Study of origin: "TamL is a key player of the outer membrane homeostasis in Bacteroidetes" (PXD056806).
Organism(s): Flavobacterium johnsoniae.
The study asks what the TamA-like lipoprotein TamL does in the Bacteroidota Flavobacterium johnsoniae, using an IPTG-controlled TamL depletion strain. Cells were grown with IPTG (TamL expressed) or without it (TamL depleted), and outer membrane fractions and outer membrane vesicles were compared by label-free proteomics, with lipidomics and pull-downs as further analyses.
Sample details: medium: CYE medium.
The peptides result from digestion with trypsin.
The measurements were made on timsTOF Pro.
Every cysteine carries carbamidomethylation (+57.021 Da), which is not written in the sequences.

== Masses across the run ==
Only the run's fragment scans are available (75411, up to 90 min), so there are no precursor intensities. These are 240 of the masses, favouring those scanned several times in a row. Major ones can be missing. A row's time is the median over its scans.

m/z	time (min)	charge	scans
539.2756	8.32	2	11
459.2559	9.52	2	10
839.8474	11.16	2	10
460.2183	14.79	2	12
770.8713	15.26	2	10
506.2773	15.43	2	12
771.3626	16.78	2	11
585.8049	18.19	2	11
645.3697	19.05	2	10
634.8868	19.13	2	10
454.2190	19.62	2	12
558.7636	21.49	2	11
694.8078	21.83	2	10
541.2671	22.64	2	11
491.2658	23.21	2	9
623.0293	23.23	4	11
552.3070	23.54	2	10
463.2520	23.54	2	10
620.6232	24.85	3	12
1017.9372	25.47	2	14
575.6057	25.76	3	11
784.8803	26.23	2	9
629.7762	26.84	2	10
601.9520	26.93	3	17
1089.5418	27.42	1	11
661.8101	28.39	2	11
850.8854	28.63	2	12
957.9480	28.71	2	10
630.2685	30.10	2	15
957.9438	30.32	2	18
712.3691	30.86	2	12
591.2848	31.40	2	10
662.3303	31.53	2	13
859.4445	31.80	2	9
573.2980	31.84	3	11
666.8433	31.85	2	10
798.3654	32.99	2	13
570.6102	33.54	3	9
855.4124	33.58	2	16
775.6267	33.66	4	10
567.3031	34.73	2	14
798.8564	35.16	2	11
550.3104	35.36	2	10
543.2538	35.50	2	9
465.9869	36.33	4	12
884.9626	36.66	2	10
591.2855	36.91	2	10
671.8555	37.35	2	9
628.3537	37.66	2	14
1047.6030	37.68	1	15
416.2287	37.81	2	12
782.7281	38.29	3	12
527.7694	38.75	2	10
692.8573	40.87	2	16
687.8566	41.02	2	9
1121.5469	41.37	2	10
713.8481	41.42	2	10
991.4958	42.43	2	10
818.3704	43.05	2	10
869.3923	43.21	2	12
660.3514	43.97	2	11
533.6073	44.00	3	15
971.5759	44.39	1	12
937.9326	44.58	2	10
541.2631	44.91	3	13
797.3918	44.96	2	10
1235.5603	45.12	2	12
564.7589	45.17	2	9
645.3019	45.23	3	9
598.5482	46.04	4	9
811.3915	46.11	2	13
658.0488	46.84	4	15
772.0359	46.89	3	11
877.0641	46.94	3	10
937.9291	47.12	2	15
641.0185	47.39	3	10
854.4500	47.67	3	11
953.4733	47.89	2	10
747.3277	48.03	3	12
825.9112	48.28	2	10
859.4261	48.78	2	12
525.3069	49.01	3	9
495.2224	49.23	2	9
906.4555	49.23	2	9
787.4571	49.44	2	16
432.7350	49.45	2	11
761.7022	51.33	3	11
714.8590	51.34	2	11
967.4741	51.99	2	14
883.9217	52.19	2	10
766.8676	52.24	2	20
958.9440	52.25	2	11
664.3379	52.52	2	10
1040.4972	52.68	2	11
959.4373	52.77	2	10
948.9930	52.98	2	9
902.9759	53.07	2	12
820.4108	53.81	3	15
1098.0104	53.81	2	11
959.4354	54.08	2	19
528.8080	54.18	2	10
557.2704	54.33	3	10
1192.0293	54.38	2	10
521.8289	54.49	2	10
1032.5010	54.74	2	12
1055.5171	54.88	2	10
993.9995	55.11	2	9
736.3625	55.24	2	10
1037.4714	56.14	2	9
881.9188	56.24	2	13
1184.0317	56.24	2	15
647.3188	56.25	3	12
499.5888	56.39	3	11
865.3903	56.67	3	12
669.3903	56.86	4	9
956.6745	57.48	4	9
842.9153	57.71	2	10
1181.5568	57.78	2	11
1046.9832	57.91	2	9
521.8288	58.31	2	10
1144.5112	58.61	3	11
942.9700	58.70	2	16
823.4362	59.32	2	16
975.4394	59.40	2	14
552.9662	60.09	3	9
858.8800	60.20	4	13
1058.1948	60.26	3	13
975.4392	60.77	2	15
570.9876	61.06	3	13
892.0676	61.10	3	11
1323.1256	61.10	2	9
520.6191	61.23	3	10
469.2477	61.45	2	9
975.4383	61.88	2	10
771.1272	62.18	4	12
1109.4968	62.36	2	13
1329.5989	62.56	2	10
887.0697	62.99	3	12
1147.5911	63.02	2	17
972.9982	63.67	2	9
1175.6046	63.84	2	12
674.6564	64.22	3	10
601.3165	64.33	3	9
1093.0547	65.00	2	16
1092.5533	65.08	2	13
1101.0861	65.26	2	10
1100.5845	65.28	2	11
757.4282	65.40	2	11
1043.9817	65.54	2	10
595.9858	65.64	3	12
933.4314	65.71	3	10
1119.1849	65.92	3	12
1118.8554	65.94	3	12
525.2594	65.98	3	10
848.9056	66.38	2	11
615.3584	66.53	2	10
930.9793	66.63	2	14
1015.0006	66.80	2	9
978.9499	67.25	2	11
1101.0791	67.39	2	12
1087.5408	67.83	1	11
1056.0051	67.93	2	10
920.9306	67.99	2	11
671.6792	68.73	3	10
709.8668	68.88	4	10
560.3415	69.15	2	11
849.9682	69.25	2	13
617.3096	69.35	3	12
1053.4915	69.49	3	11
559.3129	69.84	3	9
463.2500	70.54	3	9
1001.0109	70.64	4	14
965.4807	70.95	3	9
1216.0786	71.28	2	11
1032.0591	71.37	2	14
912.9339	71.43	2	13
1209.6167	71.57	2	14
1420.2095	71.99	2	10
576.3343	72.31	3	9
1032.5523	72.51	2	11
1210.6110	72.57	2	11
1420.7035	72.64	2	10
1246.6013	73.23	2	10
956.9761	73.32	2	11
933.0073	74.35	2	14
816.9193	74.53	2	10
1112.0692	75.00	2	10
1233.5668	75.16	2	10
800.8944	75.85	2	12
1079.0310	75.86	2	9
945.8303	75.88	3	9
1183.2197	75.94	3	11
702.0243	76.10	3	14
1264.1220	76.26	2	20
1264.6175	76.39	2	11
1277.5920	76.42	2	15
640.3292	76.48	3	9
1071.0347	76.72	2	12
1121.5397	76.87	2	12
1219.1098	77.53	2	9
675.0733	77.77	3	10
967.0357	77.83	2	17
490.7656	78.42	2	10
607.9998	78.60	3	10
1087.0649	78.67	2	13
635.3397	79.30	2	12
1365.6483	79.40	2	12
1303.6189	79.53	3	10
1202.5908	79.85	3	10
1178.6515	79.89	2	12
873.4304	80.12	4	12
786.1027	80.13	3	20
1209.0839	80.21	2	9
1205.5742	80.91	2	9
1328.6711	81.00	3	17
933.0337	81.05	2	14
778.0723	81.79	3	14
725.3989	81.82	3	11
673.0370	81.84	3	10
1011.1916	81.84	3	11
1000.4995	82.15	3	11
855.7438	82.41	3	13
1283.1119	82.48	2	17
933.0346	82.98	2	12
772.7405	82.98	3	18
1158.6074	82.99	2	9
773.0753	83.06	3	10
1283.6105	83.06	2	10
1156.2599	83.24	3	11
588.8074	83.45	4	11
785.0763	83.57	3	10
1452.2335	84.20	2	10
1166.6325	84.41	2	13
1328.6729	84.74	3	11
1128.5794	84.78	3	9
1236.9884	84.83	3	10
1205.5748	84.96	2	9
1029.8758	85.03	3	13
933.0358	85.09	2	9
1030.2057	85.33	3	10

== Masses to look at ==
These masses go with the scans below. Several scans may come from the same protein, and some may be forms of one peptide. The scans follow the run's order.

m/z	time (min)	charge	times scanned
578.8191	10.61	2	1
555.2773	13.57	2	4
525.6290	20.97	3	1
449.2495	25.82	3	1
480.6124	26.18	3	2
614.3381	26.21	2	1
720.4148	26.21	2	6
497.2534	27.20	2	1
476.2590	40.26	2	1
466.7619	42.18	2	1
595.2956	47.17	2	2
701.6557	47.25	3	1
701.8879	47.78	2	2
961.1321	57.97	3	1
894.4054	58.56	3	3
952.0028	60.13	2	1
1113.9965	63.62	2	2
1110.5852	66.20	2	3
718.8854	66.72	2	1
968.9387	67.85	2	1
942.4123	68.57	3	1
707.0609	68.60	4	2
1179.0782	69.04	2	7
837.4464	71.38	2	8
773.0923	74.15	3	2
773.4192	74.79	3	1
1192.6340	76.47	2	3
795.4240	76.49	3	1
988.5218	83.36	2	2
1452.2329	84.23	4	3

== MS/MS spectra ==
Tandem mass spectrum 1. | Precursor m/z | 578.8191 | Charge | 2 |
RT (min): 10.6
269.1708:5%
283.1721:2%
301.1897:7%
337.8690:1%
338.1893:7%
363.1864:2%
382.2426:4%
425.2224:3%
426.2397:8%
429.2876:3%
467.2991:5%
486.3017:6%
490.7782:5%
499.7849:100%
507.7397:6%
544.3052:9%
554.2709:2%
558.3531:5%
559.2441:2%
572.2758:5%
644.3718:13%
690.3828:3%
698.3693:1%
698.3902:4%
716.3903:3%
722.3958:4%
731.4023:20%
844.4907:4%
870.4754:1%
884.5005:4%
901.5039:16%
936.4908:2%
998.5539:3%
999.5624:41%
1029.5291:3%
Top hit: SAPGLSSAGKPGK (prob. 0.99)
Source protein: GldM (gldM, Q5EGM3)
Peak identities:
269.1708:5% <?>
283.1721:2% <?>
301.1897:7% <y3>
337.8690:1% <?>
338.1893:7% <?>
363.1864:2% <?>
382.2426:4% <?>
425.2224:3% <?>
426.2397:8% <b5>
429.2876:3% <y4>
467.2991:5% <?>
486.3017:6% <y5>
490.7782:5% <y11-H2O^2>
499.7849:100% <y11^2>
507.7397:6% <?>
544.3052:9% <?>
554.2709:2% <?>
558.3531:5% <?>
559.2441:2% <?>
572.2758:5% <?>
644.3718:13% <y7>
690.3828:3% <?>
698.3693:1% <?>
698.3902:4% <?>
716.3903:3% <?>
722.3958:4% <?>
731.4023:20% <y8>
844.4907:4% <y9>
870.4754:1% <?>
884.5005:4% <y10-NH3>
901.5039:16% <y10>
936.4908:2% <b11-NH3>
998.5539:3% <y11>
999.5624:41% <?>
1029.5291:3% <?>

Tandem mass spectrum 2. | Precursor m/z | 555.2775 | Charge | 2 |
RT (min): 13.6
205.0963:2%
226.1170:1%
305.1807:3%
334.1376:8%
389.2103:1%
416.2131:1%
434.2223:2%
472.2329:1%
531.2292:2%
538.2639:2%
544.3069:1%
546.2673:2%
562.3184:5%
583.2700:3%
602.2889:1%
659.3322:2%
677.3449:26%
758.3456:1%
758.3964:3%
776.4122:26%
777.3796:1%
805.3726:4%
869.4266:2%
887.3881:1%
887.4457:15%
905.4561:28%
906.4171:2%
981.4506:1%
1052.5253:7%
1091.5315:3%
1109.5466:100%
Top hit: GFEVDKETGK (prob. 0.99)
Source protein: GldM (gldM, Q5EGM3)
Peak identities:
205.0963:2% <b2>
226.1170:1% <?>
305.1807:3% <y3>
334.1376:8% <b3>
389.2103:1% <?>
416.2131:1% <y4-H2O>
434.2223:2% <y4>
472.2329:1% <?>
531.2292:2% <?>
538.2639:2% <?>
544.3069:1% <y5-H2O>
546.2673:2% <parent-H2O^2>
562.3184:5% <y5>
583.2700:3% <?>
602.2889:1% <?>
659.3322:2% <y6-H2O>
677.3449:26% <y6>
758.3456:1% <?>
758.3964:3% <y7-H2O>
776.4122:26% <y7>
777.3796:1% <a7>
805.3726:4% <b7>
869.4266:2% <?>
887.3881:1% <?>
887.4457:15% <y8-H2O>
905.4561:28% <y8>
906.4171:2% <b8>
981.4506:1% <?>
1052.5253:7% <y9>
1091.5315:3% <?>
1109.5466:100% <parent>

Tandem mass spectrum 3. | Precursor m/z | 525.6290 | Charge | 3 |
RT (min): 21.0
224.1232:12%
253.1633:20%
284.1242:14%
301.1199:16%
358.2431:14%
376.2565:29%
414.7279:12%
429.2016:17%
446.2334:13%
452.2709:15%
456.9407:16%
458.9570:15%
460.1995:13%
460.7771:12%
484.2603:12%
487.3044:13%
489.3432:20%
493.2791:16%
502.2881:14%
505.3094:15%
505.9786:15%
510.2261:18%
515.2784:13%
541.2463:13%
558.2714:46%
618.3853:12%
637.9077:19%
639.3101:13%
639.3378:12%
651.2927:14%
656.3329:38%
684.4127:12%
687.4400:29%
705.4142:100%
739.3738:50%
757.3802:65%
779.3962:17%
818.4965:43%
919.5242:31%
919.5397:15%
Top hit: AGKGDQVTISEIKTK (prob. 0.99)
Source protein: GldM (gldM, Q5EGM3)
Peak identities:
224.1232:12% <?>
253.1633:20% <?>
284.1242:14% <?>
301.1199:16% <?>
358.2431:14% <y3-H2O>
376.2565:29% <y3>
414.7279:12% <?>
429.2016:17% <b5>
446.2334:13% <?>
452.2709:15% <?>
456.9407:16% <?>
458.9570:15% <?>
460.1995:13% <?>
460.7771:12% <?>
484.2603:12% <?>
487.3044:13% <?>
489.3432:20% <y4>
493.2791:16% <?>
502.2881:14% <?>
505.3094:15% <?>
505.9786:15% <?>
510.2261:18% <?>
515.2784:13% <?>
541.2463:13% <?>
558.2714:46% <?>
618.3853:12% <y5>
637.9077:19% <?>
639.3101:13% <b7-NH3>
639.3378:12% <?>
651.2927:14% <?>
656.3329:38% <b7>
684.4127:12% <?>
687.4400:29% <?>
705.4142:100% <y6>
739.3738:50% <b8-H2O>
757.3802:65% <b8>
779.3962:17% <?>
818.4965:43% <y7>
919.5242:31% <?>
919.5397:15% <y8>

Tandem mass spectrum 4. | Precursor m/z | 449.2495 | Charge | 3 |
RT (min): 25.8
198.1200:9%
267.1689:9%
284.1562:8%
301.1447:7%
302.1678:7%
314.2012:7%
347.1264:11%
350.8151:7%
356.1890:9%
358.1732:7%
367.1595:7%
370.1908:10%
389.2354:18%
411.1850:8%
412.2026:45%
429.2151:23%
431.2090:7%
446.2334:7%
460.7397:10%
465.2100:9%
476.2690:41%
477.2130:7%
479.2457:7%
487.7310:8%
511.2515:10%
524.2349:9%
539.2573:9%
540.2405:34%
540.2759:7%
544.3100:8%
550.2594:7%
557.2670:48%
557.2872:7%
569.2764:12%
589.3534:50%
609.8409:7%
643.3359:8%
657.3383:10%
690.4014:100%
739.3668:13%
Relative to scan 3, the neutral mass is about 229.14 Da lighter. Moved by the same mass: that scan's y6 to 476.2690 (y4 here), y7 to 589.3534 (y5 here), y8 to 690.4014 (y6 here).
Top hit: AGKGDQVTISEIK (prob. 0.99)
Source protein: GldM (gldM, Q5EGM3)
Peak identities:
198.1200:9% <?>
267.1689:9% <?>
284.1562:8% <?>
301.1447:7% <?>
302.1678:7% <internal TIS>
314.2012:7% <?>
347.1264:11% <?>
350.8151:7% <?>
356.1890:9% <?>
358.1732:7% <internal GKGD>
367.1595:7% <?>
370.1908:10% <b8-H2O^2>
389.2354:18% <y3>
411.1850:8% <?>
412.2026:45% <?>
429.2151:23% <?>
431.2090:7% <internal TISE>
446.2334:7% <?>
460.7397:10% <?>
465.2100:9% <?>
476.2690:41% <y4>
477.2130:7% <?>
479.2457:7% <b10^2>
487.7310:8% <?>
511.2515:10% <?>
524.2349:9% <?>
539.2573:9% <b6-H2O>
540.2405:34% <b6-NH3>
540.2759:7% <?>
544.3100:8% <?>
550.2594:7% <?>
557.2670:48% <b6>
557.2872:7% <?>
569.2764:12% <?>
589.3534:50% <y5>
609.8409:7% <?>
643.3359:8% <?>
657.3383:10% <?>
690.4014:100% <y6>
739.3668:13% <b8-H2O>

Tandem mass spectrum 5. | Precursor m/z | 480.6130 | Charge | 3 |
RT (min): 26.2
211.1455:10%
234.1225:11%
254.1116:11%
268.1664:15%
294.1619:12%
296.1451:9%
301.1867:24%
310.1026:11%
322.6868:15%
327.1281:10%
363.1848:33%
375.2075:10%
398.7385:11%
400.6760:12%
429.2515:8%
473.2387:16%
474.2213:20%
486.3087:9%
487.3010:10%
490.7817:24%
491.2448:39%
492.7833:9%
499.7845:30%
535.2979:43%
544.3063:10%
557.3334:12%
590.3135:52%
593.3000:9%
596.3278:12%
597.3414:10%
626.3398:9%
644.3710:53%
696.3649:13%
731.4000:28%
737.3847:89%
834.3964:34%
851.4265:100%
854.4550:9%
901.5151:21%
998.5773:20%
Relative to scan 1, this peptide measures about 283.19 Da heavier. Shared peaks include scan 1's y3, y5, y7, y8, y10 and y11^2.
Top hit: IVASAPGLSSAGKPGK (prob. 0.99)
Source protein: GldM (gldM, Q5EGM3)
Peak identities:
211.1455:10% <?>
234.1225:11% <?>
254.1116:11% <?>
268.1664:15% <internal PGL>
294.1619:12% <?>
296.1451:9% <?>
301.1867:24% <y3>
310.1026:11% <?>
322.6868:15% <y7^2>
327.1281:10% <?>
363.1848:33% <?>
375.2075:10% <?>
398.7385:11% <?>
400.6760:12% <?>
429.2515:8% <?>
473.2387:16% <?>
474.2213:20% <?>
486.3087:9% <y5>
487.3010:10% <?>
490.7817:24% <y11-H2O^2>
491.2448:39% <?>
492.7833:9% <?>
499.7845:30% <y11^2>
535.2979:43% <y12^2>
544.3063:10% <?>
557.3334:12% <y6>
590.3135:52% <?>
593.3000:9% <?>
596.3278:12% <?>
597.3414:10% <?>
626.3398:9% <?>
644.3710:53% <y7>
696.3649:13% <?>
731.4000:28% <y8>
737.3847:89% <?>
834.3964:34% <?>
851.4265:100% <?>
854.4550:9% <?>
901.5151:21% <y10>
998.5773:20% <y11>

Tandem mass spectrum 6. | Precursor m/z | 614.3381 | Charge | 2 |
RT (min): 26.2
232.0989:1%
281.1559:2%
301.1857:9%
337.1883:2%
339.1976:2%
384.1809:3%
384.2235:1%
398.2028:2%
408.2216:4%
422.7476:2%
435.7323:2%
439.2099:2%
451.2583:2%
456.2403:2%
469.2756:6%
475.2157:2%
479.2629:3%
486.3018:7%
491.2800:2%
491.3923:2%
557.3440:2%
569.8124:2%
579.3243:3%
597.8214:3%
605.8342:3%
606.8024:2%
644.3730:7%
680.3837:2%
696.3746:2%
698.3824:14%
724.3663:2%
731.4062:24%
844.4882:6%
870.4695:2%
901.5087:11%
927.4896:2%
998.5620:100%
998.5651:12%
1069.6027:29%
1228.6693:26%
Compared with scan 1, the neutral mass is about 71.04 Da heavier. The peaks in common include scan 1's y3, y5, y7, y8, y9, y10 and y11.
Top hit: ASAPGLSSAGKPGK (prob. 0.99)
Source protein: GldM (gldM, Q5EGM3)
Peak identities:
232.0989:1% <?>
281.1559:2% <?>
301.1857:9% <y3>
337.1883:2% <?>
339.1976:2% <?>
384.1809:3% <?>
384.2235:1% <?>
398.2028:2% <?>
408.2216:4% <?>
422.7476:2% <y9^2>
435.7323:2% <?>
439.2099:2% <?>
451.2583:2% <y10^2>
456.2403:2% <?>
469.2756:6% <y5-NH3>
475.2157:2% <?>
479.2629:3% <b6-H2O>
486.3018:7% <y5>
491.2800:2% <?>
491.3923:2% <?>
557.3440:2% <y6>
569.8124:2% <y13-H2O^2>
579.3243:3% <?>
597.8214:3% <?>
605.8342:3% <?>
606.8024:2% <?>
644.3730:7% <y7>
680.3837:2% <?>
696.3746:2% <?>
698.3824:14% <?>
724.3663:2% <b9-H2O>
731.4062:24% <y8>
844.4882:6% <y9>
870.4695:2% <?>
901.5087:11% <y10>
927.4896:2% <b11>
998.5620:100% <y11>
998.5651:12% <?>
1069.6027:29% <y12>
1228.6693:26% <?>

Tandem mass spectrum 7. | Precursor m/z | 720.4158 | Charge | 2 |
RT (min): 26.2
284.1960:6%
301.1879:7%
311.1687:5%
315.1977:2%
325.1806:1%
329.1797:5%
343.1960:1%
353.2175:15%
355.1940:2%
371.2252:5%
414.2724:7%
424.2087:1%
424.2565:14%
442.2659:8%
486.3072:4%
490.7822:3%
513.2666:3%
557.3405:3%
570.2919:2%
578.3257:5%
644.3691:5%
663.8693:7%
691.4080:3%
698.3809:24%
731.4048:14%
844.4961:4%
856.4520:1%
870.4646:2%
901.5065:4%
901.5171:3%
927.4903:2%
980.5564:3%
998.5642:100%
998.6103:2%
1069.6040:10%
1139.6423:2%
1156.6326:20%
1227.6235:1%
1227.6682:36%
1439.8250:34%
The same neutral mass as scan 5, in a different charge state and at about the same time. Recurring here: scan 5's y3, y5, y6, y7, y8, y10 and y11.
Top hit: IVASAPGLSSAGKPGK (prob. 0.99)
Source protein: GldM (gldM, Q5EGM3)
Peak identities:
284.1960:6% <b3>
301.1879:7% <y3>
311.1687:5% <?>
315.1977:2% <?>
325.1806:1% <?>
329.1797:5% <internal VASA>
343.1960:1% <?>
353.2175:15% <b4-H2O>
355.1940:2% <?>
371.2252:5% <b4>
414.2724:7% <a5>
424.2087:1% <?>
424.2565:14% <b5-H2O>
442.2659:8% <b5>
486.3072:4% <y5>
490.7822:3% <y11-H2O^2>
513.2666:3% <internal PGLSSA>
557.3405:3% <y6>
570.2919:2% <?>
578.3257:5% <b7-H2O>
644.3691:5% <y7>
663.8693:7% <y15^2>
691.4080:3% <b8-H2O>
698.3809:24% <?>
731.4048:14% <y8>
844.4961:4% <y9>
856.4520:1% <?>
870.4646:2% <?>
901.5065:4% <y10>
901.5171:3% <?>
927.4903:2% <?>
980.5564:3% <y11-H2O>
998.5642:100% <y11>
998.6103:2% <?>
1069.6040:10% <y12>
1139.6423:2% <b13>
1156.6326:20% <y13>
1227.6235:1% <?>
1227.6682:36% <y14>
1439.8250:34% <parent>

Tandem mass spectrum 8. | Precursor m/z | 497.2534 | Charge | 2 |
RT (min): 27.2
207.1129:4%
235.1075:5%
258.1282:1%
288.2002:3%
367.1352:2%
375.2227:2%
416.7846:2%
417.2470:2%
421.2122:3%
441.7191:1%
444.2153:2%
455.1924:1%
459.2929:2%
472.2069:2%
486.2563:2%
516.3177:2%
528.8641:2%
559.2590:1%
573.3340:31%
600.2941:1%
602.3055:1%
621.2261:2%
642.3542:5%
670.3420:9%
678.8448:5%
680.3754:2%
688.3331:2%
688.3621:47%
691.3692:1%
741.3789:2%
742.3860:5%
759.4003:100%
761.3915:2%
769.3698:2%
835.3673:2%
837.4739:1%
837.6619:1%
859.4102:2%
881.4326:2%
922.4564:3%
Top hit: AYAN(+0.98)GVELR (prob. 0.99)
Source protein: D-isomer specific 2-hydroxyacid dehydrogenase, NAD-binding (Fjoh_2461, A5FH27)
Peak identities:
207.1129:4% <a2>
235.1075:5% <b2>
258.1282:1% <?>
288.2002:3% <y2>
367.1352:2% <?>
375.2227:2% <?>
416.7846:2% <?>
417.2470:2% <y3>
421.2122:3% <?>
441.7191:1% <?>
444.2153:2% <?>
455.1924:1% <?>
459.2929:2% <?>
472.2069:2% <?>
486.2563:2% <?>
516.3177:2% <y4>
528.8641:2% <?>
559.2590:1% <b6-H2O>
573.3340:31% <y5>
600.2941:1% <?>
602.3055:1% <?>
621.2261:2% <?>
642.3542:5% <?>
670.3420:9% <y6-H2O>
678.8448:5% <?>
680.3754:2% <?>
688.3331:2% <?>
688.3621:47% <y6>
691.3692:1% <?>
741.3789:2% <y7-H2O>
742.3860:5% <y7-NH3>
759.4003:100% <y7>
761.3915:2% <?>
769.3698:2% <?>
835.3673:2% <?>
837.4739:1% <?>
837.6619:1% <?>
859.4102:2% <?>
881.4326:2% <?>
922.4564:3% <y8>

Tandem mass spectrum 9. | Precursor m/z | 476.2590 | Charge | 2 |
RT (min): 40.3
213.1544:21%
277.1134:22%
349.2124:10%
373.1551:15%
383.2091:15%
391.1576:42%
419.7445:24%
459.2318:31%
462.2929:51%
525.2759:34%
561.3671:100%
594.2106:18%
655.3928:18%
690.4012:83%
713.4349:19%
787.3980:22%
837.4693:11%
Top hit: GGFEVITTK (prob. 0.99)
Source protein: D-isomer specific 2-hydroxyacid dehydrogenase, NAD-binding (Fjoh_2461, A5FH27)
Peak identities:
213.1544:21% <?>
277.1134:22% <?>
349.2124:10% <y3>
373.1551:15% <b4-H2O>
383.2091:15% <?>
391.1576:42% <b4>
419.7445:24% <?>
459.2318:31% <?>
462.2929:51% <y4>
525.2759:34% <?>
561.3671:100% <y5>
594.2106:18% <?>
655.3928:18% <?>
690.4012:83% <y6>
713.4349:19% <?>
787.3980:22% <b8-H2O>
837.4693:11% <y7>

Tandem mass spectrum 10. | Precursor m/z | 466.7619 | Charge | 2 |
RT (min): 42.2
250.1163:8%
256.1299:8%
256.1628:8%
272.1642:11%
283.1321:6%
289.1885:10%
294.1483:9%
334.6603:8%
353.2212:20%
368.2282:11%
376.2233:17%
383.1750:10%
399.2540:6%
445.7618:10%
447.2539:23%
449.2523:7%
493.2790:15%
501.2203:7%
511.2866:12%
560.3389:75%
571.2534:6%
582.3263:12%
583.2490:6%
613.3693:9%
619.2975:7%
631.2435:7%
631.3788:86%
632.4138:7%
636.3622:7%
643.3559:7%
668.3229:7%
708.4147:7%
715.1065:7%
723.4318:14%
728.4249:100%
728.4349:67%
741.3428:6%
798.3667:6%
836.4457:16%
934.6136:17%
Top hit: GFPAIASAAK (prob. 0.99)
Source protein: GldM (gldM, Q5EGM3)
Peak identities:
250.1163:8% <?>
256.1299:8% <?>
256.1628:8% <?>
272.1642:11% <y3-NH3>
283.1321:6% <?>
289.1885:10% <y3>
294.1483:9% <?>
334.6603:8% <?>
353.2212:20% <internal PAIA>
368.2282:11% <?>
376.2233:17% <y4>
383.1750:10% <?>
399.2540:6% <?>
445.7618:10% <?>
447.2539:23% <y5>
449.2523:7% <?>
493.2790:15% <?>
501.2203:7% <?>
511.2866:12% <internal PAIASA>
560.3389:75% <y6>
571.2534:6% <?>
582.3263:12% <?>
583.2490:6% <?>
613.3693:9% <y7-H2O>
619.2975:7% <?>
631.2435:7% <?>
631.3788:86% <y7>
632.4138:7% <?>
636.3622:7% <?>
643.3559:7% <?>
668.3229:7% <?>
708.4147:7% <?>
715.1065:7% <?>
723.4318:14% <?>
728.4249:100% <?>
728.4349:67% <y8>
741.3428:6% <?>
798.3667:6% <?>
836.4457:16% <?>
934.6136:17% <?>

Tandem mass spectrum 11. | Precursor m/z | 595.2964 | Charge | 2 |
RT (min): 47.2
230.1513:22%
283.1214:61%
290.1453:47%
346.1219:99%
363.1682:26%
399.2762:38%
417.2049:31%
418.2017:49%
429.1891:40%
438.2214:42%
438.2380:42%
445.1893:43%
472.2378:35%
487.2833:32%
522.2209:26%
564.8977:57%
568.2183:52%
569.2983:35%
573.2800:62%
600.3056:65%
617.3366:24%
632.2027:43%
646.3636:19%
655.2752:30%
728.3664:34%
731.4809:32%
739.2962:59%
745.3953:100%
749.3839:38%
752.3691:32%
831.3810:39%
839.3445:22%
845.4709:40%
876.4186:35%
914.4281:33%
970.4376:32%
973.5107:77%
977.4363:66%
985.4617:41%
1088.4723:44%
Top hit: SEEVQNWLGK (prob. 0.90)
Source protein: DNA segregation ATPase FtsK/SpoIIIE, S-DNA-T family (SAMN05444388_106152, A0A1M5Q2U8)
Peak identities:
230.1513:22% <?>
283.1214:61% <?>
290.1453:47% <?>
346.1219:99% <b3>
363.1682:26% <?>
399.2762:38% <?>
417.2049:31% <?>
418.2017:49% <?>
429.1891:40% <?>
438.2214:42% <?>
438.2380:42% <?>
445.1893:43% <b4>
472.2378:35% <?>
487.2833:32% <?>
522.2209:26% <?>
564.8977:57% <?>
568.2183:52% <?>
569.2983:35% <?>
573.2800:62% <?>
600.3056:65% <y5-NH3>
617.3366:24% <y5>
632.2027:43% <?>
646.3636:19% <?>
655.2752:30% <?>
728.3664:34% <y6-NH3>
731.4809:32% <?>
739.2962:59% <?>
745.3953:100% <y6>
749.3839:38% <?>
752.3691:32% <?>
831.3810:39% <?>
839.3445:22% <?>
845.4709:40% <?>
876.4186:35% <?>
914.4281:33% <?>
970.4376:32% <?>
973.5107:77% <y8>
977.4363:66% <?>
985.4617:41% <?>
1088.4723:44% <?>

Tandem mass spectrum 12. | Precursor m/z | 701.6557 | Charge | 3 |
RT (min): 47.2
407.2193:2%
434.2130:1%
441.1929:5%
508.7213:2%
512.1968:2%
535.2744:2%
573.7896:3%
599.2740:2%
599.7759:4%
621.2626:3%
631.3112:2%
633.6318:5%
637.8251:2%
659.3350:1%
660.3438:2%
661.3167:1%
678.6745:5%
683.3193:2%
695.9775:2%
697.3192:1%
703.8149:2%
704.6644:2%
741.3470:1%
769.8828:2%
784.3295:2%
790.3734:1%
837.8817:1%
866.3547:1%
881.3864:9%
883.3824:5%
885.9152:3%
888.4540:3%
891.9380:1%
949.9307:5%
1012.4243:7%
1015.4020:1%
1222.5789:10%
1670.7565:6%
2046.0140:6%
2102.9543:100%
Top hit: GFEVDKETGKMPYEAMDR (prob. 0.90)
Source protein: GldM (gldM, Q5EGM3)
Peak identities:
407.2193:2% <?>
434.2130:1% <?>
441.1929:5% <y7^2>
508.7213:2% <?>
512.1968:2% <?>
535.2744:2% <?>
573.7896:3% <?>
599.2740:2% <y10^2>
599.7759:4% <?>
621.2626:3% <y5>
631.3112:2% <?>
633.6318:5% <?>
637.8251:2% <?>
659.3350:1% <?>
660.3438:2% <?>
661.3167:1% <?>
678.6745:5% <?>
683.3193:2% <?>
695.9775:2% <parent-NH3^3>
697.3192:1% <?>
703.8149:2% <?>
704.6644:2% <?>
741.3470:1% <?>
769.8828:2% <?>
784.3295:2% <y6>
790.3734:1% <?>
837.8817:1% <?>
866.3547:1% <?>
881.3864:9% <y7>
883.3824:5% <?>
885.9152:3% <?>
888.4540:3% <?>
891.9380:1% <?>
949.9307:5% <y16^2>
1012.4243:7% <y8>
1015.4020:1% <?>
1222.5789:10% <b11>
1670.7565:6% <y14>
2046.0140:6% <?>
2102.9543:100% <parent>

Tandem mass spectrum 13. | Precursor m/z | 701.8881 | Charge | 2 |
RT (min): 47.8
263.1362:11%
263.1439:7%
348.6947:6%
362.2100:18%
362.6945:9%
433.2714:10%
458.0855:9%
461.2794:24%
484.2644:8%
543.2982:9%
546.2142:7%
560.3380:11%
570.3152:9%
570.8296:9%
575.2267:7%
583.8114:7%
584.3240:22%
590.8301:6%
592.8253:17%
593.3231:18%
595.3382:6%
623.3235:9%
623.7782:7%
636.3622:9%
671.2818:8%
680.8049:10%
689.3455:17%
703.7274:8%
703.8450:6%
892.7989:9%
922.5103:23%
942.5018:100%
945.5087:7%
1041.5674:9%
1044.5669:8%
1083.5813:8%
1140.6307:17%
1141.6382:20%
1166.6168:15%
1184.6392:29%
Top hit: YVVVPRPNSATIS (prob. 0.99)
Source protein: GldM (gldM, Q5EGM3)
Peak identities:
263.1362:11% <b2>
263.1439:7% <?>
348.6947:6% <?>
362.2100:18% <b3>
362.6945:9% <?>
433.2714:10% <?>
458.0855:9% <?>
461.2794:24% <b4>
484.2644:8% <?>
543.2982:9% <?>
546.2142:7% <?>
560.3380:11% <?>
570.3152:9% <?>
570.8296:9% <y11^2>
575.2267:7% <?>
583.8114:7% <b11-H2O^2>
584.3240:22% <?>
590.8301:6% <?>
592.8253:17% <b11^2>
593.3231:18% <b11^2 13C>
595.3382:6% <?>
623.3235:9% <internal PRPNSA>
623.7782:7% <?>
636.3622:9% <?>
671.2818:8% <?>
680.8049:10% <?>
689.3455:17% <y7>
703.7274:8% <?>
703.8450:6% <?>
892.7989:9% <?>
922.5103:23% <?>
942.5018:100% <y9>
945.5087:7% <?>
1041.5674:9% <y10>
1044.5669:8% <?>
1083.5813:8% <b10>
1140.6307:17% <y11>
1141.6382:20% <y11 13C>
1166.6168:15% <b11-H2O>
1184.6392:29% <b11>

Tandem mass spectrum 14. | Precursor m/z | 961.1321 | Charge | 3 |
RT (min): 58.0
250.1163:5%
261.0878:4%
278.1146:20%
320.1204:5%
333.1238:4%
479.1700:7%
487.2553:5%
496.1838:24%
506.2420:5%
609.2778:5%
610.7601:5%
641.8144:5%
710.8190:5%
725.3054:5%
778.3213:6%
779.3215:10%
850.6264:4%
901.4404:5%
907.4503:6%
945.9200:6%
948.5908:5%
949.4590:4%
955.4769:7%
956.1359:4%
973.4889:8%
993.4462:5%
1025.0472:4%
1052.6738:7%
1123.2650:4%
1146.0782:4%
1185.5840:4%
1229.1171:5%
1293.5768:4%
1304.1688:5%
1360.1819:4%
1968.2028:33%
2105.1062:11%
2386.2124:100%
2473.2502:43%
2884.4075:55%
Top hit: YNMSPGQGTEATISVTGTLPNGDKVTDK (prob. 0.60)
Source protein: GldM (gldM, Q5EGM3), if the peptide is right
Peak identities:
250.1163:5% <a2>
261.0878:4% <b2-NH3>
278.1146:20% <b2>
320.1204:5% <?>
333.1238:4% <internal NMS>
479.1700:7% <?>
487.2553:5% <y9^2>
496.1838:24% <b4>
506.2420:5% <?>
609.2778:5% <?>
610.7601:5% <?>
641.8144:5% <?>
710.8190:5% <?>
725.3054:5% <?>
778.3213:6% <b7>
779.3215:10% <?>
850.6264:4% <?>
901.4404:5% <?>
907.4503:6% <?>
945.9200:6% <?>
948.5908:5% <?>
949.4590:4% <?>
955.4769:7% <?>
956.1359:4% <?>
973.4889:8% <y9>
993.4462:5% <?>
1025.0472:4% <?>
1052.6738:7% <?>
1123.2650:4% <?>
1146.0782:4% <?>
1185.5840:4% <?>
1229.1171:5% <?>
1293.5768:4% <?>
1304.1688:5% <?>
1360.1819:4% <?>
1968.2028:33% <?>
2105.1062:11% <?>
2386.2124:100% <y24>
2473.2502:43% <y25>
2884.4075:55% <?>

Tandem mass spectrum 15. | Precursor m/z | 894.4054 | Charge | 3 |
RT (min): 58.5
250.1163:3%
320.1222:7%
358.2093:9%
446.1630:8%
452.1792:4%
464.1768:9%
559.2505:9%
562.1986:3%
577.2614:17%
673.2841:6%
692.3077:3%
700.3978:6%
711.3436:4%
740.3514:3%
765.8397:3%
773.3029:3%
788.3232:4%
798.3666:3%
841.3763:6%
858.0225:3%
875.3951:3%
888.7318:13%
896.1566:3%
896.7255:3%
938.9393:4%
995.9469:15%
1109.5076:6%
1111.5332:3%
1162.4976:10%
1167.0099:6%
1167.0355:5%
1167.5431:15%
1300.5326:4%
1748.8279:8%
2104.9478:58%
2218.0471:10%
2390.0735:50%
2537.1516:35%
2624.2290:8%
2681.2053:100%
Top hit: GSFGDLNNEYYVTDENYVKDPNK (prob. 0.99)
Source protein: TonB-dependent receptor (Fjoh_4785, A5FAJ0)
Peak identities:
250.1163:3% <?>
320.1222:7% <internal FGD>
358.2093:9% <y3>
446.1630:8% <b5-H2O>
452.1792:4% <?>
464.1768:9% <b5>
559.2505:9% <b6-H2O>
562.1986:3% <?>
577.2614:17% <b6>
673.2841:6% <b7-H2O>
692.3077:3% <?>
700.3978:6% <y6>
711.3436:4% <y12^2>
740.3514:3% <?>
765.8397:3% <?>
773.3029:3% <?>
788.3232:4% <b8-NH3>
798.3666:3% <?>
841.3763:6% <?>
858.0225:3% <?>
875.3951:3% <y22^3>
888.7318:13% <parent-NH3^3>
896.1566:3% <?>
896.7255:3% <?>
938.9393:4% <y15^2>
995.9469:15% <y16^2>
1109.5076:6% <y18^2>
1111.5332:3% <?>
1162.4976:10% <b20^2>
1167.0099:6% <?>
1167.0355:5% <y19^2>
1167.5431:15% <?>
1300.5326:4% <?>
1748.8279:8% <?>
2104.9478:58% <y17>
2218.0471:10% <y18>
2390.0735:50% <y20>
2537.1516:35% <y21>
2624.2290:8% <y22>
2681.2053:100% <parent>

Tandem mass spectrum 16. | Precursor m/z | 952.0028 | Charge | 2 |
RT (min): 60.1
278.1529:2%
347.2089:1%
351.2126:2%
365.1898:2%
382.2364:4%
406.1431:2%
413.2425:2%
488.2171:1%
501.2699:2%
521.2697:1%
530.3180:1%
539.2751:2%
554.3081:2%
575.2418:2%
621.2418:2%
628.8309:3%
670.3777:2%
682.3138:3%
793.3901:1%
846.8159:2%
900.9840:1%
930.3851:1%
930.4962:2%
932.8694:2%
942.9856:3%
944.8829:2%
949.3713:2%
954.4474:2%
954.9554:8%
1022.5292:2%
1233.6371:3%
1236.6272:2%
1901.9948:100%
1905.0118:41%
Top hit: GTIGIEVPNKTPTMVSMK (prob. 0.90)
Source protein: DNA segregation ATPase FtsK/SpoIIIE, S-DNA-T family (SAMN05444388_106152, A0A1M5Q2U8)
Peak identities:
278.1529:2% <y2>
347.2089:1% <?>
351.2126:2% <?>
365.1898:2% <y3>
382.2364:4% <?>
406.1431:2% <?>
413.2425:2% <?>
488.2171:1% <?>
501.2699:2% <?>
521.2697:1% <?>
530.3180:1% <?>
539.2751:2% <?>
554.3081:2% <?>
575.2418:2% <?>
621.2418:2% <?>
628.8309:3% <?>
670.3777:2% <b7>
682.3138:3% <?>
793.3901:1% <y7>
846.8159:2% <?>
900.9840:1% <?>
930.3851:1% <?>
930.4962:2% <?>
932.8694:2% <?>
942.9856:3% <parent-H2O^2>
944.8829:2% <?>
949.3713:2% <?>
954.4474:2% <?>
954.9554:8% <?>
1022.5292:2% <y9>
1233.6371:3% <y11>
1236.6272:2% <?>
1901.9948:100% <?>
1905.0118:41% <?>

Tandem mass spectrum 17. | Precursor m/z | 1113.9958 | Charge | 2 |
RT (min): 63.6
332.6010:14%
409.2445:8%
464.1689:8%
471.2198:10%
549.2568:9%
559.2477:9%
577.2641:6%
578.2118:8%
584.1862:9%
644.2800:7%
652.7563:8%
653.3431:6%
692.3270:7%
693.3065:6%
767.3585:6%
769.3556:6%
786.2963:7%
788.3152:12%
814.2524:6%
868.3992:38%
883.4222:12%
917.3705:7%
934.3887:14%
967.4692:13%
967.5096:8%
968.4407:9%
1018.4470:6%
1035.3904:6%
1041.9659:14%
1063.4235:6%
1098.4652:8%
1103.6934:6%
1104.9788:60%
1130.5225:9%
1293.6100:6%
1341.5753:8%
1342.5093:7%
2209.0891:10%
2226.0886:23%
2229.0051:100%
Top hit: GSFGDLNNEYYVTDENYVK (prob. 0.99)
Source protein: TonB-dependent receptor (Fjoh_4785, A5FAJ0)
Peak identities:
332.6010:14% <?>
409.2445:8% <y3>
464.1689:8% <b5>
471.2198:10% <internal LNNE>
549.2568:9% <?>
559.2477:9% <b6-H2O>
577.2641:6% <b6>
578.2118:8% <?>
584.1862:9% <?>
644.2800:7% <?>
652.7563:8% <?>
653.3431:6% <?>
692.3270:7% <?>
693.3065:6% <?>
767.3585:6% <y6>
769.3556:6% <?>
786.2963:7% <?>
788.3152:12% <b8-NH3>
814.2524:6% <?>
868.3992:38% <y7>
883.4222:12% <?>
917.3705:7% <b9-NH3>
934.3887:14% <b9>
967.4692:13% <y8>
967.5096:8% <?>
968.4407:9% <y16^2>
1018.4470:6% <?>
1035.3904:6% <?>
1041.9659:14% <y17^2>
1063.4235:6% <?>
1098.4652:8% <?>
1103.6934:6% <?>
1104.9788:60% <parent-H2O^2>
1130.5225:9% <y9>
1293.6100:6% <y10>
1341.5753:8% <b12-H2O>
1342.5093:7% <?>
2209.0891:10% <?>
2226.0886:23% <?>
2229.0051:100% <?>

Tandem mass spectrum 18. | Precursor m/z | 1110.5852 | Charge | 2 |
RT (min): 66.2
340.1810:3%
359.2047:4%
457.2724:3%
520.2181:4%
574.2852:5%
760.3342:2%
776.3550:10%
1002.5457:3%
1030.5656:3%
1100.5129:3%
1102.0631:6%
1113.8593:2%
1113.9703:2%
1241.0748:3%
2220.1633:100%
Top hit: VTKQPLEYATISIMAPNDTK (prob. 0.60)
Source protein: TonB-dependent receptor (Fjoh_4785, A5FAJ0), if the peptide is right
Peak identities:
340.1810:3% <?>
359.2047:4% <?>
457.2724:3% <b4>
520.2181:4% <?>
574.2852:5% <y5>
760.3342:2% <?>
776.3550:10% <y7>
1002.5457:3% <?>
1030.5656:3% <b9>
1100.5129:3% <?>
1102.0631:6% <parent-NH3^2>
1113.8593:2% <?>
1113.9703:2% <?>
1241.0748:3% <?>
2220.1633:100% <parent>

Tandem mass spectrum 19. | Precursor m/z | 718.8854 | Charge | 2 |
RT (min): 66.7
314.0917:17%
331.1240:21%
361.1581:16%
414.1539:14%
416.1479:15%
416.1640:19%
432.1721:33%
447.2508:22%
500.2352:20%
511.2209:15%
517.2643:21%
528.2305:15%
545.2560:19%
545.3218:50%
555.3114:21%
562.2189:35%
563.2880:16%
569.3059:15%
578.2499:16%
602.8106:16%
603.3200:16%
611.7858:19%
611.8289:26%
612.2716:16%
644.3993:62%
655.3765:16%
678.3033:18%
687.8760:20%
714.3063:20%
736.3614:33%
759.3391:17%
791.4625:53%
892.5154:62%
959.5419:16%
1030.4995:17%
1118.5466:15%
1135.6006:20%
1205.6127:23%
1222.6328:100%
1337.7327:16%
Top hit: TISNETFVVDLAK (prob. 0.99)
Source protein: DNA segregation ATPase FtsK/SpoIIIE, S-DNA-T family (SAMN05444388_106152, A0A1M5Q2U8)
Peak identities:
314.0917:17% <?>
331.1240:21% <internal SNE>
361.1581:16% <?>
414.1539:14% <?>
416.1479:15% <?>
416.1640:19% <?>
432.1721:33% <internal SNET>
447.2508:22% <?>
500.2352:20% <?>
511.2209:15% <?>
517.2643:21% <a5>
528.2305:15% <b5-NH3>
545.2560:19% <b5>
545.3218:50% <?>
555.3114:21% <?>
562.2189:35% <?>
563.2880:16% <?>
569.3059:15% <?>
578.2499:16% <?>
602.8106:16% <y11-H2O^2>
603.3200:16% <?>
611.7858:19% <?>
611.8289:26% <?>
612.2716:16% <?>
644.3993:62% <y6>
655.3765:16% <?>
678.3033:18% <?>
687.8760:20% <?>
714.3063:20% <?>
736.3614:33% <?>
759.3391:17% <?>
791.4625:53% <y7>
892.5154:62% <y8>
959.5419:16% <?>
1030.4995:17% <?>
1118.5466:15% <?>
1135.6006:20% <y10>
1205.6127:23% <y11-NH3>
1222.6328:100% <y11>
1337.7327:16% <?>

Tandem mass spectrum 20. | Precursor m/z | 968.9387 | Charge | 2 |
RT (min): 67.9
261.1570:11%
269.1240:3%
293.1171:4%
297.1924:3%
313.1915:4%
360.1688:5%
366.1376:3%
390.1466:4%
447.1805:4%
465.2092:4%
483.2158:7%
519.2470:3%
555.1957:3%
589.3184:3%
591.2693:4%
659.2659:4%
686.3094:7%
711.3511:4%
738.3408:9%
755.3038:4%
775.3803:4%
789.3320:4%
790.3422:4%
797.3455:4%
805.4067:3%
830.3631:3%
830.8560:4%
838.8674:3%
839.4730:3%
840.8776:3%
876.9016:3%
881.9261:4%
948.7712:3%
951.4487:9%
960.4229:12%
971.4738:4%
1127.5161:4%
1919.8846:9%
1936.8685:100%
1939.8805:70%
Top hit: IFVGGNDEFGYFNSDQK (prob. 0.90)
Source protein: DNA-binding transcriptional regulator, CsgD family (SAMN05444388_101375, A0A1M5GE17)
Peak identities:
261.1570:11% <b2>
269.1240:3% <?>
293.1171:4% <?>
297.1924:3% <?>
313.1915:4% <?>
360.1688:5% <?>
366.1376:3% <?>
390.1466:4% <?>
447.1805:4% <?>
465.2092:4% <?>
483.2158:7% <?>
519.2470:3% <?>
555.1957:3% <?>
589.3184:3% <?>
591.2693:4% <y5>
659.2659:4% <?>
686.3094:7% <b7-NH3>
711.3511:4% <?>
738.3408:9% <y6>
755.3038:4% <?>
775.3803:4% <?>
789.3320:4% <y14^2>
790.3422:4% <?>
797.3455:4% <?>
805.4067:3% <?>
830.3631:3% <y15-NH3^2>
830.8560:4% <?>
838.8674:3% <y15^2>
839.4730:3% <?>
840.8776:3% <?>
876.9016:3% <?>
881.9261:4% <?>
948.7712:3% <?>
951.4487:9% <?>
960.4229:12% <parent-NH3^2>
971.4738:4% <?>
1127.5161:4% <?>
1919.8846:9% <?>
1936.8685:100% <parent>
1939.8805:70% <?>

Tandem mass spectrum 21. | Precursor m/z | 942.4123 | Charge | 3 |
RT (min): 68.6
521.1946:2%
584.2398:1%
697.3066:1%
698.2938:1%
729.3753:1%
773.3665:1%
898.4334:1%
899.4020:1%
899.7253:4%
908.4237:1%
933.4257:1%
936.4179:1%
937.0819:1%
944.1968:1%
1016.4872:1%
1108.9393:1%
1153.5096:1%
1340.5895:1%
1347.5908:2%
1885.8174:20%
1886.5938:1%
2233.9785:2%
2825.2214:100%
Top hit: MPYEAMDRGDNIDDWFTGDGYTKK (prob. 0.60)
Source protein: GldM (gldM, Q5EGM3), if the peptide is right
Peak identities:
521.1946:2% <?>
584.2398:1% <?>
697.3066:1% <b12^2>
698.2938:1% <?>
729.3753:1% <?>
773.3665:1% <y13^2>
898.4334:1% <?>
899.4020:1% <?>
899.7253:4% <?>
908.4237:1% <?>
933.4257:1% <?>
936.4179:1% <parent-H2O^3>
937.0819:1% <?>
944.1968:1% <?>
1016.4872:1% <y9>
1108.9393:1% <?>
1153.5096:1% <?>
1340.5895:1% <?>
1347.5908:2% <y23^2>
1885.8174:20% <?>
1886.5938:1% <?>
2233.9785:2% <y19>
2825.2214:100% <parent>

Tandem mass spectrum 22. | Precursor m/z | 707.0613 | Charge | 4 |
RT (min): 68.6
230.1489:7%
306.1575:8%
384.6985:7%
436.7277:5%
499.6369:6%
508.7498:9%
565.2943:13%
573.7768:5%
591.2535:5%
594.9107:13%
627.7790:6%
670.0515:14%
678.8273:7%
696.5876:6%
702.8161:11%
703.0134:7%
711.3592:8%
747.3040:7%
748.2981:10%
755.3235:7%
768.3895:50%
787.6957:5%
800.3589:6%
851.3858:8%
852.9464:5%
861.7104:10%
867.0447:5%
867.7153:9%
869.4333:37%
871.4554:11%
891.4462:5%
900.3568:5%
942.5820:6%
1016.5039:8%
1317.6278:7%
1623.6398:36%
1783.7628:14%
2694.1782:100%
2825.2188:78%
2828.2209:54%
Top hit: MPYEAMDRGDNIDDWFTGDGYTKK (prob. 0.90)
Source protein: GldM (gldM, Q5EGM3)
Peak identities:
230.1489:7% <internal TK>
306.1575:8% <?>
384.6985:7% <y7^2>
436.7277:5% <?>
499.6369:6% <?>
508.7498:9% <y9^2>
565.2943:13% <?>
573.7768:5% <?>
591.2535:5% <?>
594.9107:13% <?>
627.7790:6% <?>
670.0515:14% <?>
678.8273:7% <?>
696.5876:6% <?>
702.8161:11% <?>
703.0134:7% <?>
711.3592:8% <y6>
747.3040:7% <?>
748.2981:10% <?>
755.3235:7% <?>
768.3895:50% <y7>
787.6957:5% <?>
800.3589:6% <?>
851.3858:8% <?>
852.9464:5% <?>
861.7104:10% <?>
867.0447:5% <?>
867.7153:9% <?>
869.4333:37% <y8>
871.4554:11% <?>
891.4462:5% <?>
900.3568:5% <?>
942.5820:6% <?>
1016.5039:8% <y9>
1317.6278:7% <y11>
1623.6398:36% <b14>
1783.7628:14% <?>
2694.1782:100% <y23>
2825.2188:78% <parent>
2828.2209:54% <?>

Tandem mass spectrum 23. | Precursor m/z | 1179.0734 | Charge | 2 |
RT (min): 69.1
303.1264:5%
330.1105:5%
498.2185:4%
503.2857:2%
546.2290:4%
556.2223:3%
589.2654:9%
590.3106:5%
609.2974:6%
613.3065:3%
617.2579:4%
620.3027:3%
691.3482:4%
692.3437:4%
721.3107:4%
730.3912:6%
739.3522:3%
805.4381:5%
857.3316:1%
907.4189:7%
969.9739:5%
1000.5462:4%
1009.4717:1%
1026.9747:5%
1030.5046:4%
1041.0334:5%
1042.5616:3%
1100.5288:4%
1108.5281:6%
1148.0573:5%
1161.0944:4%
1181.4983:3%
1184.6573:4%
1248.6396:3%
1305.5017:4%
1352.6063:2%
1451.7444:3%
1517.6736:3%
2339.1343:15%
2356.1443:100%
Top hit: no reliable match

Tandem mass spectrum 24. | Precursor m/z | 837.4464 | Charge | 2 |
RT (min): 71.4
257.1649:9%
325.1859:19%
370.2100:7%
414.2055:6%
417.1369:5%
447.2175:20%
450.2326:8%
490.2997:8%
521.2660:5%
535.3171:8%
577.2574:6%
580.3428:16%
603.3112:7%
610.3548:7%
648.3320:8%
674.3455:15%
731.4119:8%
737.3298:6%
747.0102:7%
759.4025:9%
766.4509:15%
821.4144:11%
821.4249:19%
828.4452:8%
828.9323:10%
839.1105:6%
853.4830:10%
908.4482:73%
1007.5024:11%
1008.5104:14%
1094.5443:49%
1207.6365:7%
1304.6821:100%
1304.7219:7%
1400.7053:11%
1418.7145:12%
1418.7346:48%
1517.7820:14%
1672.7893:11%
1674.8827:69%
Top hit: GVVNPISVSFAGVDANK (prob. 0.99)
Source protein: GldM (gldM, Q5EGM3)
Peak identities:
257.1649:9% <?>
325.1859:19% <internal NPI>
370.2100:7% <b4>
414.2055:6% <?>
417.1369:5% <?>
447.2175:20% <y4>
450.2326:8% <b5-NH3>
490.2997:8% <?>
521.2660:5% <?>
535.3171:8% <?>
577.2574:6% <?>
580.3428:16% <b6>
603.3112:7% <y6>
610.3548:7% <?>
648.3320:8% <?>
674.3455:15% <y7>
731.4119:8% <?>
737.3298:6% <?>
747.0102:7% <?>
759.4025:9% <y15^2>
766.4509:15% <b8>
821.4144:11% <y8>
821.4249:19% <?>
828.4452:8% <parent-H2O^2>
828.9323:10% <parent-NH3^2>
839.1105:6% <?>
853.4830:10% <b9>
908.4482:73% <y9>
1007.5024:11% <y10>
1008.5104:14% <y10 13C>
1094.5443:49% <y11>
1207.6365:7% <y12>
1304.6821:100% <y13>
1304.7219:7% <?>
1400.7053:11% <y14-H2O>
1418.7145:12% <?>
1418.7346:48% <y14>
1517.7820:14% <y15>
1672.7893:11% <?>
1674.8827:69% <?>

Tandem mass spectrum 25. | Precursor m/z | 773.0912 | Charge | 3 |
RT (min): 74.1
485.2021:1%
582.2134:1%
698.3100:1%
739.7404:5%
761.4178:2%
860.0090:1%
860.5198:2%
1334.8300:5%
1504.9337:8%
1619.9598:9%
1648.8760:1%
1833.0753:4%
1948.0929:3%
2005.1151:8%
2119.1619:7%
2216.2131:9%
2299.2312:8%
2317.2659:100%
Top hit: TPNGDNVDGIPVILSRPINLGR (prob. 0.90)
Source protein: TonB-dependent receptor (Fjoh_4785, A5FAJ0)
Peak identities:
485.2021:1% <b5>
582.2134:1% <b6-NH3>
698.3100:1% <b7>
739.7404:5% <?>
761.4178:2% <?>
860.0090:1% <y16^2>
860.5198:2% <?>
1334.8300:5% <y12>
1504.9337:8% <y14>
1619.9598:9% <y15>
1648.8760:1% <b16>
1833.0753:4% <y17>
1948.0929:3% <y18>
2005.1151:8% <y19>
2119.1619:7% <y20>
2216.2131:9% <y21>
2299.2312:8% <?>
2317.2659:100% <parent>

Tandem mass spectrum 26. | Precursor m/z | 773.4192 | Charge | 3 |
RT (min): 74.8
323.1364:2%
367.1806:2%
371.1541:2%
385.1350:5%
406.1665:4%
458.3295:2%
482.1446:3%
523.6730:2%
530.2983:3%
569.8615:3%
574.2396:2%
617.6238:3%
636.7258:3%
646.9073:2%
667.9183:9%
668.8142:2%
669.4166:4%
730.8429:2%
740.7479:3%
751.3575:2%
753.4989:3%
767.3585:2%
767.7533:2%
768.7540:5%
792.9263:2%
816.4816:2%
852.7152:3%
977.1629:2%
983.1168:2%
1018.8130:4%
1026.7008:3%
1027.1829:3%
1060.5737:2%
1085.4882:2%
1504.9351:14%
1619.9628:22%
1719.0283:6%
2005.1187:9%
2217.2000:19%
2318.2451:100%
Compared with scan 25, this peptide measures about 0.98 Da heavier. Shared peaks include that scan's y14, y15 and y19. Shifted by that mass: scan 25's y21 to 2217.2000.
Top hit: TPN(+0.98)GDNVDGIPVILSRPINLGR (prob. 0.90)
Source protein: TonB-dependent receptor (Fjoh_4785, A5FAJ0)
Peak identities:
323.1364:2% <?>
367.1806:2% <?>
371.1541:2% <b4>
385.1350:5% <internal PN(+0.98)GD>
406.1665:4% <?>
458.3295:2% <?>
482.1446:3% <?>
523.6730:2% <?>
530.2983:3% <?>
569.8615:3% <y10^2>
574.2396:2% <?>
617.6238:3% <?>
636.7258:3% <?>
646.9073:2% <?>
667.9183:9% <y12^2>
668.8142:2% <?>
669.4166:4% <?>
730.8429:2% <?>
740.7479:3% <?>
751.3575:2% <?>
753.4989:3% <?>
767.3585:2% <?>
767.7533:2% <parent-NH3^3>
768.7540:5% <?>
792.9263:2% <?>
816.4816:2% <?>
852.7152:3% <?>
977.1629:2% <?>
983.1168:2% <?>
1018.8130:4% <?>
1026.7008:3% <?>
1027.1829:3% <?>
1060.5737:2% <y20^2>
1085.4882:2% <?>
1504.9351:14% <y14>
1619.9628:22% <y15>
1719.0283:6% <y16>
2005.1187:9% <y19>
2217.2000:19% <y21>
2318.2451:100% <parent>

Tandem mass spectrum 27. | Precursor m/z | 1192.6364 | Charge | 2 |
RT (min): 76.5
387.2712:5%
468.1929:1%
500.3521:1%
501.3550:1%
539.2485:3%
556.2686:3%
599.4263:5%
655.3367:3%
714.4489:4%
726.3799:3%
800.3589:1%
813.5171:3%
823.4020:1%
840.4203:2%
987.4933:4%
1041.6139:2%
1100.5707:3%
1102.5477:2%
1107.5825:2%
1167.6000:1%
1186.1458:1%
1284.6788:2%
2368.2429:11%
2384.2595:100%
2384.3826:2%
Top hit: VAQEQVANFINENNVDVILVR (prob. 0.99)
Source protein: D-isomer specific 2-hydroxyacid dehydrogenase, NAD-binding (Fjoh_2461, A5FH27)
Peak identities:
387.2712:5% <y3>
468.1929:1% <?>
500.3521:1% <y4>
501.3550:1% <?>
539.2485:3% <b5-NH3>
556.2686:3% <b5>
599.4263:5% <y5>
655.3367:3% <b6>
714.4489:4% <y6>
726.3799:3% <b7>
800.3589:1% <?>
813.5171:3% <y7>
823.4020:1% <b8-NH3>
840.4203:2% <b8>
987.4933:4% <b9>
1041.6139:2% <y9>
1100.5707:3% <b10>
1102.5477:2% <?>
1107.5825:2% <y19^2>
1167.6000:1% <?>
1186.1458:1% <?>
1284.6788:2% <y11>
2368.2429:11% <?>
2384.2595:100% <parent>
2384.3826:2% <?>

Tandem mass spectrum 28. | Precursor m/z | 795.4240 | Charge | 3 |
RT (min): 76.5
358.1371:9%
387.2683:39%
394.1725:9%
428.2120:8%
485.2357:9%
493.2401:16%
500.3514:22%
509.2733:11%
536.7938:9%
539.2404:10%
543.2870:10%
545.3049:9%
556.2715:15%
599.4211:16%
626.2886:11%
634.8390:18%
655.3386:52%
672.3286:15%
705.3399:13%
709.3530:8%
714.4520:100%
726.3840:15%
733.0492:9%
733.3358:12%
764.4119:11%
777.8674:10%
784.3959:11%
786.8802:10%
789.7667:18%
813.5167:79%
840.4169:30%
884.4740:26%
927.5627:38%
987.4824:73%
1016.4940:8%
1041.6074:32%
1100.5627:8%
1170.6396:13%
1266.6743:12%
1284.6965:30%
Same neutral mass as scan 27, at another charge and at about the same time. The peaks in common include scan 27's b10, y3, y4, y5, y6, y7, y9 and y11.
Top hit: VAQEQVANFINENNVDVILVR (prob. 0.99)
Source protein: D-isomer specific 2-hydroxyacid dehydrogenase, NAD-binding (Fjoh_2461, A5FH27)
Peak identities:
358.1371:9% <internal NEN>
387.2683:39% <y3>
394.1725:9% <?>
428.2120:8% <b4>
485.2357:9% <internal QEQV>
493.2401:16% <?>
500.3514:22% <y4>
509.2733:11% <?>
536.7938:9% <?>
539.2404:10% <b5-NH3>
543.2870:10% <?>
545.3049:9% <?>
556.2715:15% <b5>
599.4211:16% <y5>
626.2886:11% <?>
634.8390:18% <?>
655.3386:52% <b6>
672.3286:15% <?>
705.3399:13% <?>
709.3530:8% <b7-NH3>
714.4520:100% <y6>
726.3840:15% <b7>
733.0492:9% <?>
733.3358:12% <?>
764.4119:11% <y13-NH3^2>
777.8674:10% <?>
784.3959:11% <?>
786.8802:10% <?>
789.7667:18% <?>
813.5167:79% <y7>
840.4169:30% <b8>
884.4740:26% <?>
927.5627:38% <y8>
987.4824:73% <b9>
1016.4940:8% <?>
1041.6074:32% <y9>
1100.5627:8% <b10>
1170.6396:13% <y10>
1266.6743:12% <y11-H2O>
1284.6965:30% <y11>

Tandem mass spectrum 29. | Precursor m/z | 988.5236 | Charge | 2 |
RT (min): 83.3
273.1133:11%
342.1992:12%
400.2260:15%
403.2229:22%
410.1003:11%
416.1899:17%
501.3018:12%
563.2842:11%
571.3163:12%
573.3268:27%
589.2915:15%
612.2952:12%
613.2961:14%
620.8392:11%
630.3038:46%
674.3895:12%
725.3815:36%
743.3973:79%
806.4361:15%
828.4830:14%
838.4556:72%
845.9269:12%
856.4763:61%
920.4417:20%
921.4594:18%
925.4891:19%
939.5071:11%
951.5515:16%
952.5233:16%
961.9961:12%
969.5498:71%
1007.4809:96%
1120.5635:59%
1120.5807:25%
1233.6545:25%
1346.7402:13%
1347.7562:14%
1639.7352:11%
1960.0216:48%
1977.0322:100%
Top hit: TAINTELILSDMTGILDR (prob. 0.99)
Source protein: TonB-dependent siderophore receptor (Fjoh_3331, A5FEM7)
Peak identities:
273.1133:11% <?>
342.1992:12% <internal ILD>
400.2260:15% <b4>
403.2229:22% <y3>
410.1003:11% <?>
416.1899:17% <?>
501.3018:12% <?>
563.2842:11% <?>
571.3163:12% <?>
573.3268:27% <y5>
589.2915:15% <?>
612.2952:12% <b6-H2O>
613.2961:14% <?>
620.8392:11% <?>
630.3038:46% <b6>
674.3895:12% <y6>
725.3815:36% <b7-H2O>
743.3973:79% <b7>
806.4361:15% <?>
828.4830:14% <a8>
838.4556:72% <b8-H2O>
845.9269:12% <y15^2>
856.4763:61% <b8>
920.4417:20% <y8>
921.4594:18% <?>
925.4891:19% <?>
939.5071:11% <?>
951.5515:16% <b9-H2O>
952.5233:16% <b9-NH3>
961.9961:12% <?>
969.5498:71% <b9>
1007.4809:96% <y9>
1120.5635:59% <y10>
1120.5807:25% <?>
1233.6545:25% <y11>
1346.7402:13% <y12>
1347.7562:14% <?>
1639.7352:11% <?>
1960.0216:48% <?>
1977.0322:100% <?>

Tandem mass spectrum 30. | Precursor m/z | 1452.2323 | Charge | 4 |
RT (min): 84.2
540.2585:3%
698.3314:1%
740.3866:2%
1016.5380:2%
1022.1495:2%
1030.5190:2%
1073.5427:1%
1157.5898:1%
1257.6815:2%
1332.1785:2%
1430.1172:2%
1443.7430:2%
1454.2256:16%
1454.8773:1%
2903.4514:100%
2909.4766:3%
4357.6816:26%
Top hit: unidentified

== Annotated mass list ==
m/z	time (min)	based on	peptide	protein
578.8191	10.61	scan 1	SAPGLSSAGKPGK	gldM
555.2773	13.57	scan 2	GFEVDKETGK	gldM
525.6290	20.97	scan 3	AGKGDQVTISEIKTK	gldM
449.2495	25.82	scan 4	AGKGDQVTISEIK	gldM
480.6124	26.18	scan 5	IVASAPGLSSAGKPGK	gldM
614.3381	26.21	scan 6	ASAPGLSSAGKPGK	gldM
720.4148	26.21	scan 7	IVASAPGLSSAGKPGK	gldM
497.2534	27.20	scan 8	AYAN(+0.98)GVELR	D-isomer specific 2-hydroxyacid dehydrogenase, NAD-binding (A5FH27)
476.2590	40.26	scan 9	GGFEVITTK	D-isomer specific 2-hydroxyacid dehydrogenase, NAD-binding (A5FH27)
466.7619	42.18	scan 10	GFPAIASAAK	gldM
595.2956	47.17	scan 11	SEEVQNWLGK	DNA segregation ATPase FtsK/SpoIIIE, S-DNA-T family (A0A1M5Q2U8)
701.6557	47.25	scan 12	GFEVDKETGKMPYEAMDR	gldM
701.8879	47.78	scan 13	YVVVPRPNSATIS	gldM
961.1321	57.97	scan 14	YNMSPGQGTEATISVTGTLPNGDKVTDK (uncertain)	gldM, if the peptide is right
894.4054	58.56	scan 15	GSFGDLNNEYYVTDENYVKDPNK	TonB-dependent receptor (A5FAJ0)
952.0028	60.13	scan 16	GTIGIEVPNKTPTMVSMK	DNA segregation ATPase FtsK/SpoIIIE, S-DNA-T family (A0A1M5Q2U8)
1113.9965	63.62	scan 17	GSFGDLNNEYYVTDENYVK	TonB-dependent receptor (A5FAJ0)
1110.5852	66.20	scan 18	VTKQPLEYATISIMAPNDTK (uncertain)	TonB-dependent receptor (A5FAJ0), if the peptide is right
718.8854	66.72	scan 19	TISNETFVVDLAK	DNA segregation ATPase FtsK/SpoIIIE, S-DNA-T family (A0A1M5Q2U8)
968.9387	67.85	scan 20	IFVGGNDEFGYFNSDQK	DNA-binding transcriptional regulator, CsgD family (A0A1M5GE17)
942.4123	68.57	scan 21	MPYEAMDRGDNIDDWFTGDGYTKK (uncertain)	gldM, if the peptide is right
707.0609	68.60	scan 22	MPYEAMDRGDNIDDWFTGDGYTKK	gldM
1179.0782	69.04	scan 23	unlabelled	-
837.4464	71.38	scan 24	GVVNPISVSFAGVDANK	gldM
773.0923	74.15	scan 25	TPNGDNVDGIPVILSRPINLGR	TonB-dependent receptor (A5FAJ0)
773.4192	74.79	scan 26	TPN(+0.98)GDNVDGIPVILSRPINLGR	TonB-dependent receptor (A5FAJ0)
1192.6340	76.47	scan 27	VAQEQVANFINENNVDVILVR	D-isomer specific 2-hydroxyacid dehydrogenase, NAD-binding (A5FH27)
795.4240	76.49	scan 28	VAQEQVANFINENNVDVILVR	D-isomer specific 2-hydroxyacid dehydrogenase, NAD-binding (A5FH27)
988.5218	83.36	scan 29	TAINTELILSDMTGILDR	TonB-dependent siderophore receptor (A5FEM7)
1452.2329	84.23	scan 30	unlabelled	-

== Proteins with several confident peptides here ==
- Scans 1, 2, 3, 4, 5, 6, 7, 10, 12, 13, 22 and 24: 11 peptides of GldM (gldM, Q5EGM3). These scans cover residues 103-136, 194-203, 317-329, 339-371 and 479-493 of its 513 residues. Scans 14 and 21 may belong here too.
- Scans 8, 9, 27 and 28: 3 peptides of D-isomer specific 2-hydroxyacid dehydrogenase, NAD-binding (Fjoh_2461, A5FH27). These scans cover residues 20-49 and 137-145 of its 316 residues.
- Scans 11, 16 and 19: 3 peptides of DNA segregation ATPase FtsK/SpoIIIE, S-DNA-T family (SAMN05444388_106152, A0A1M5Q2U8). These scans cover residues 71-80, 420-437 and 459-471 of its 816 residues.
- Scans 15, 17, 25 and 26: 3 peptides of TonB-dependent receptor (Fjoh_4785, A5FAJ0). These scans cover residues 448-470 and 615-636 of its 822 residues. Scan 18 may belong here too.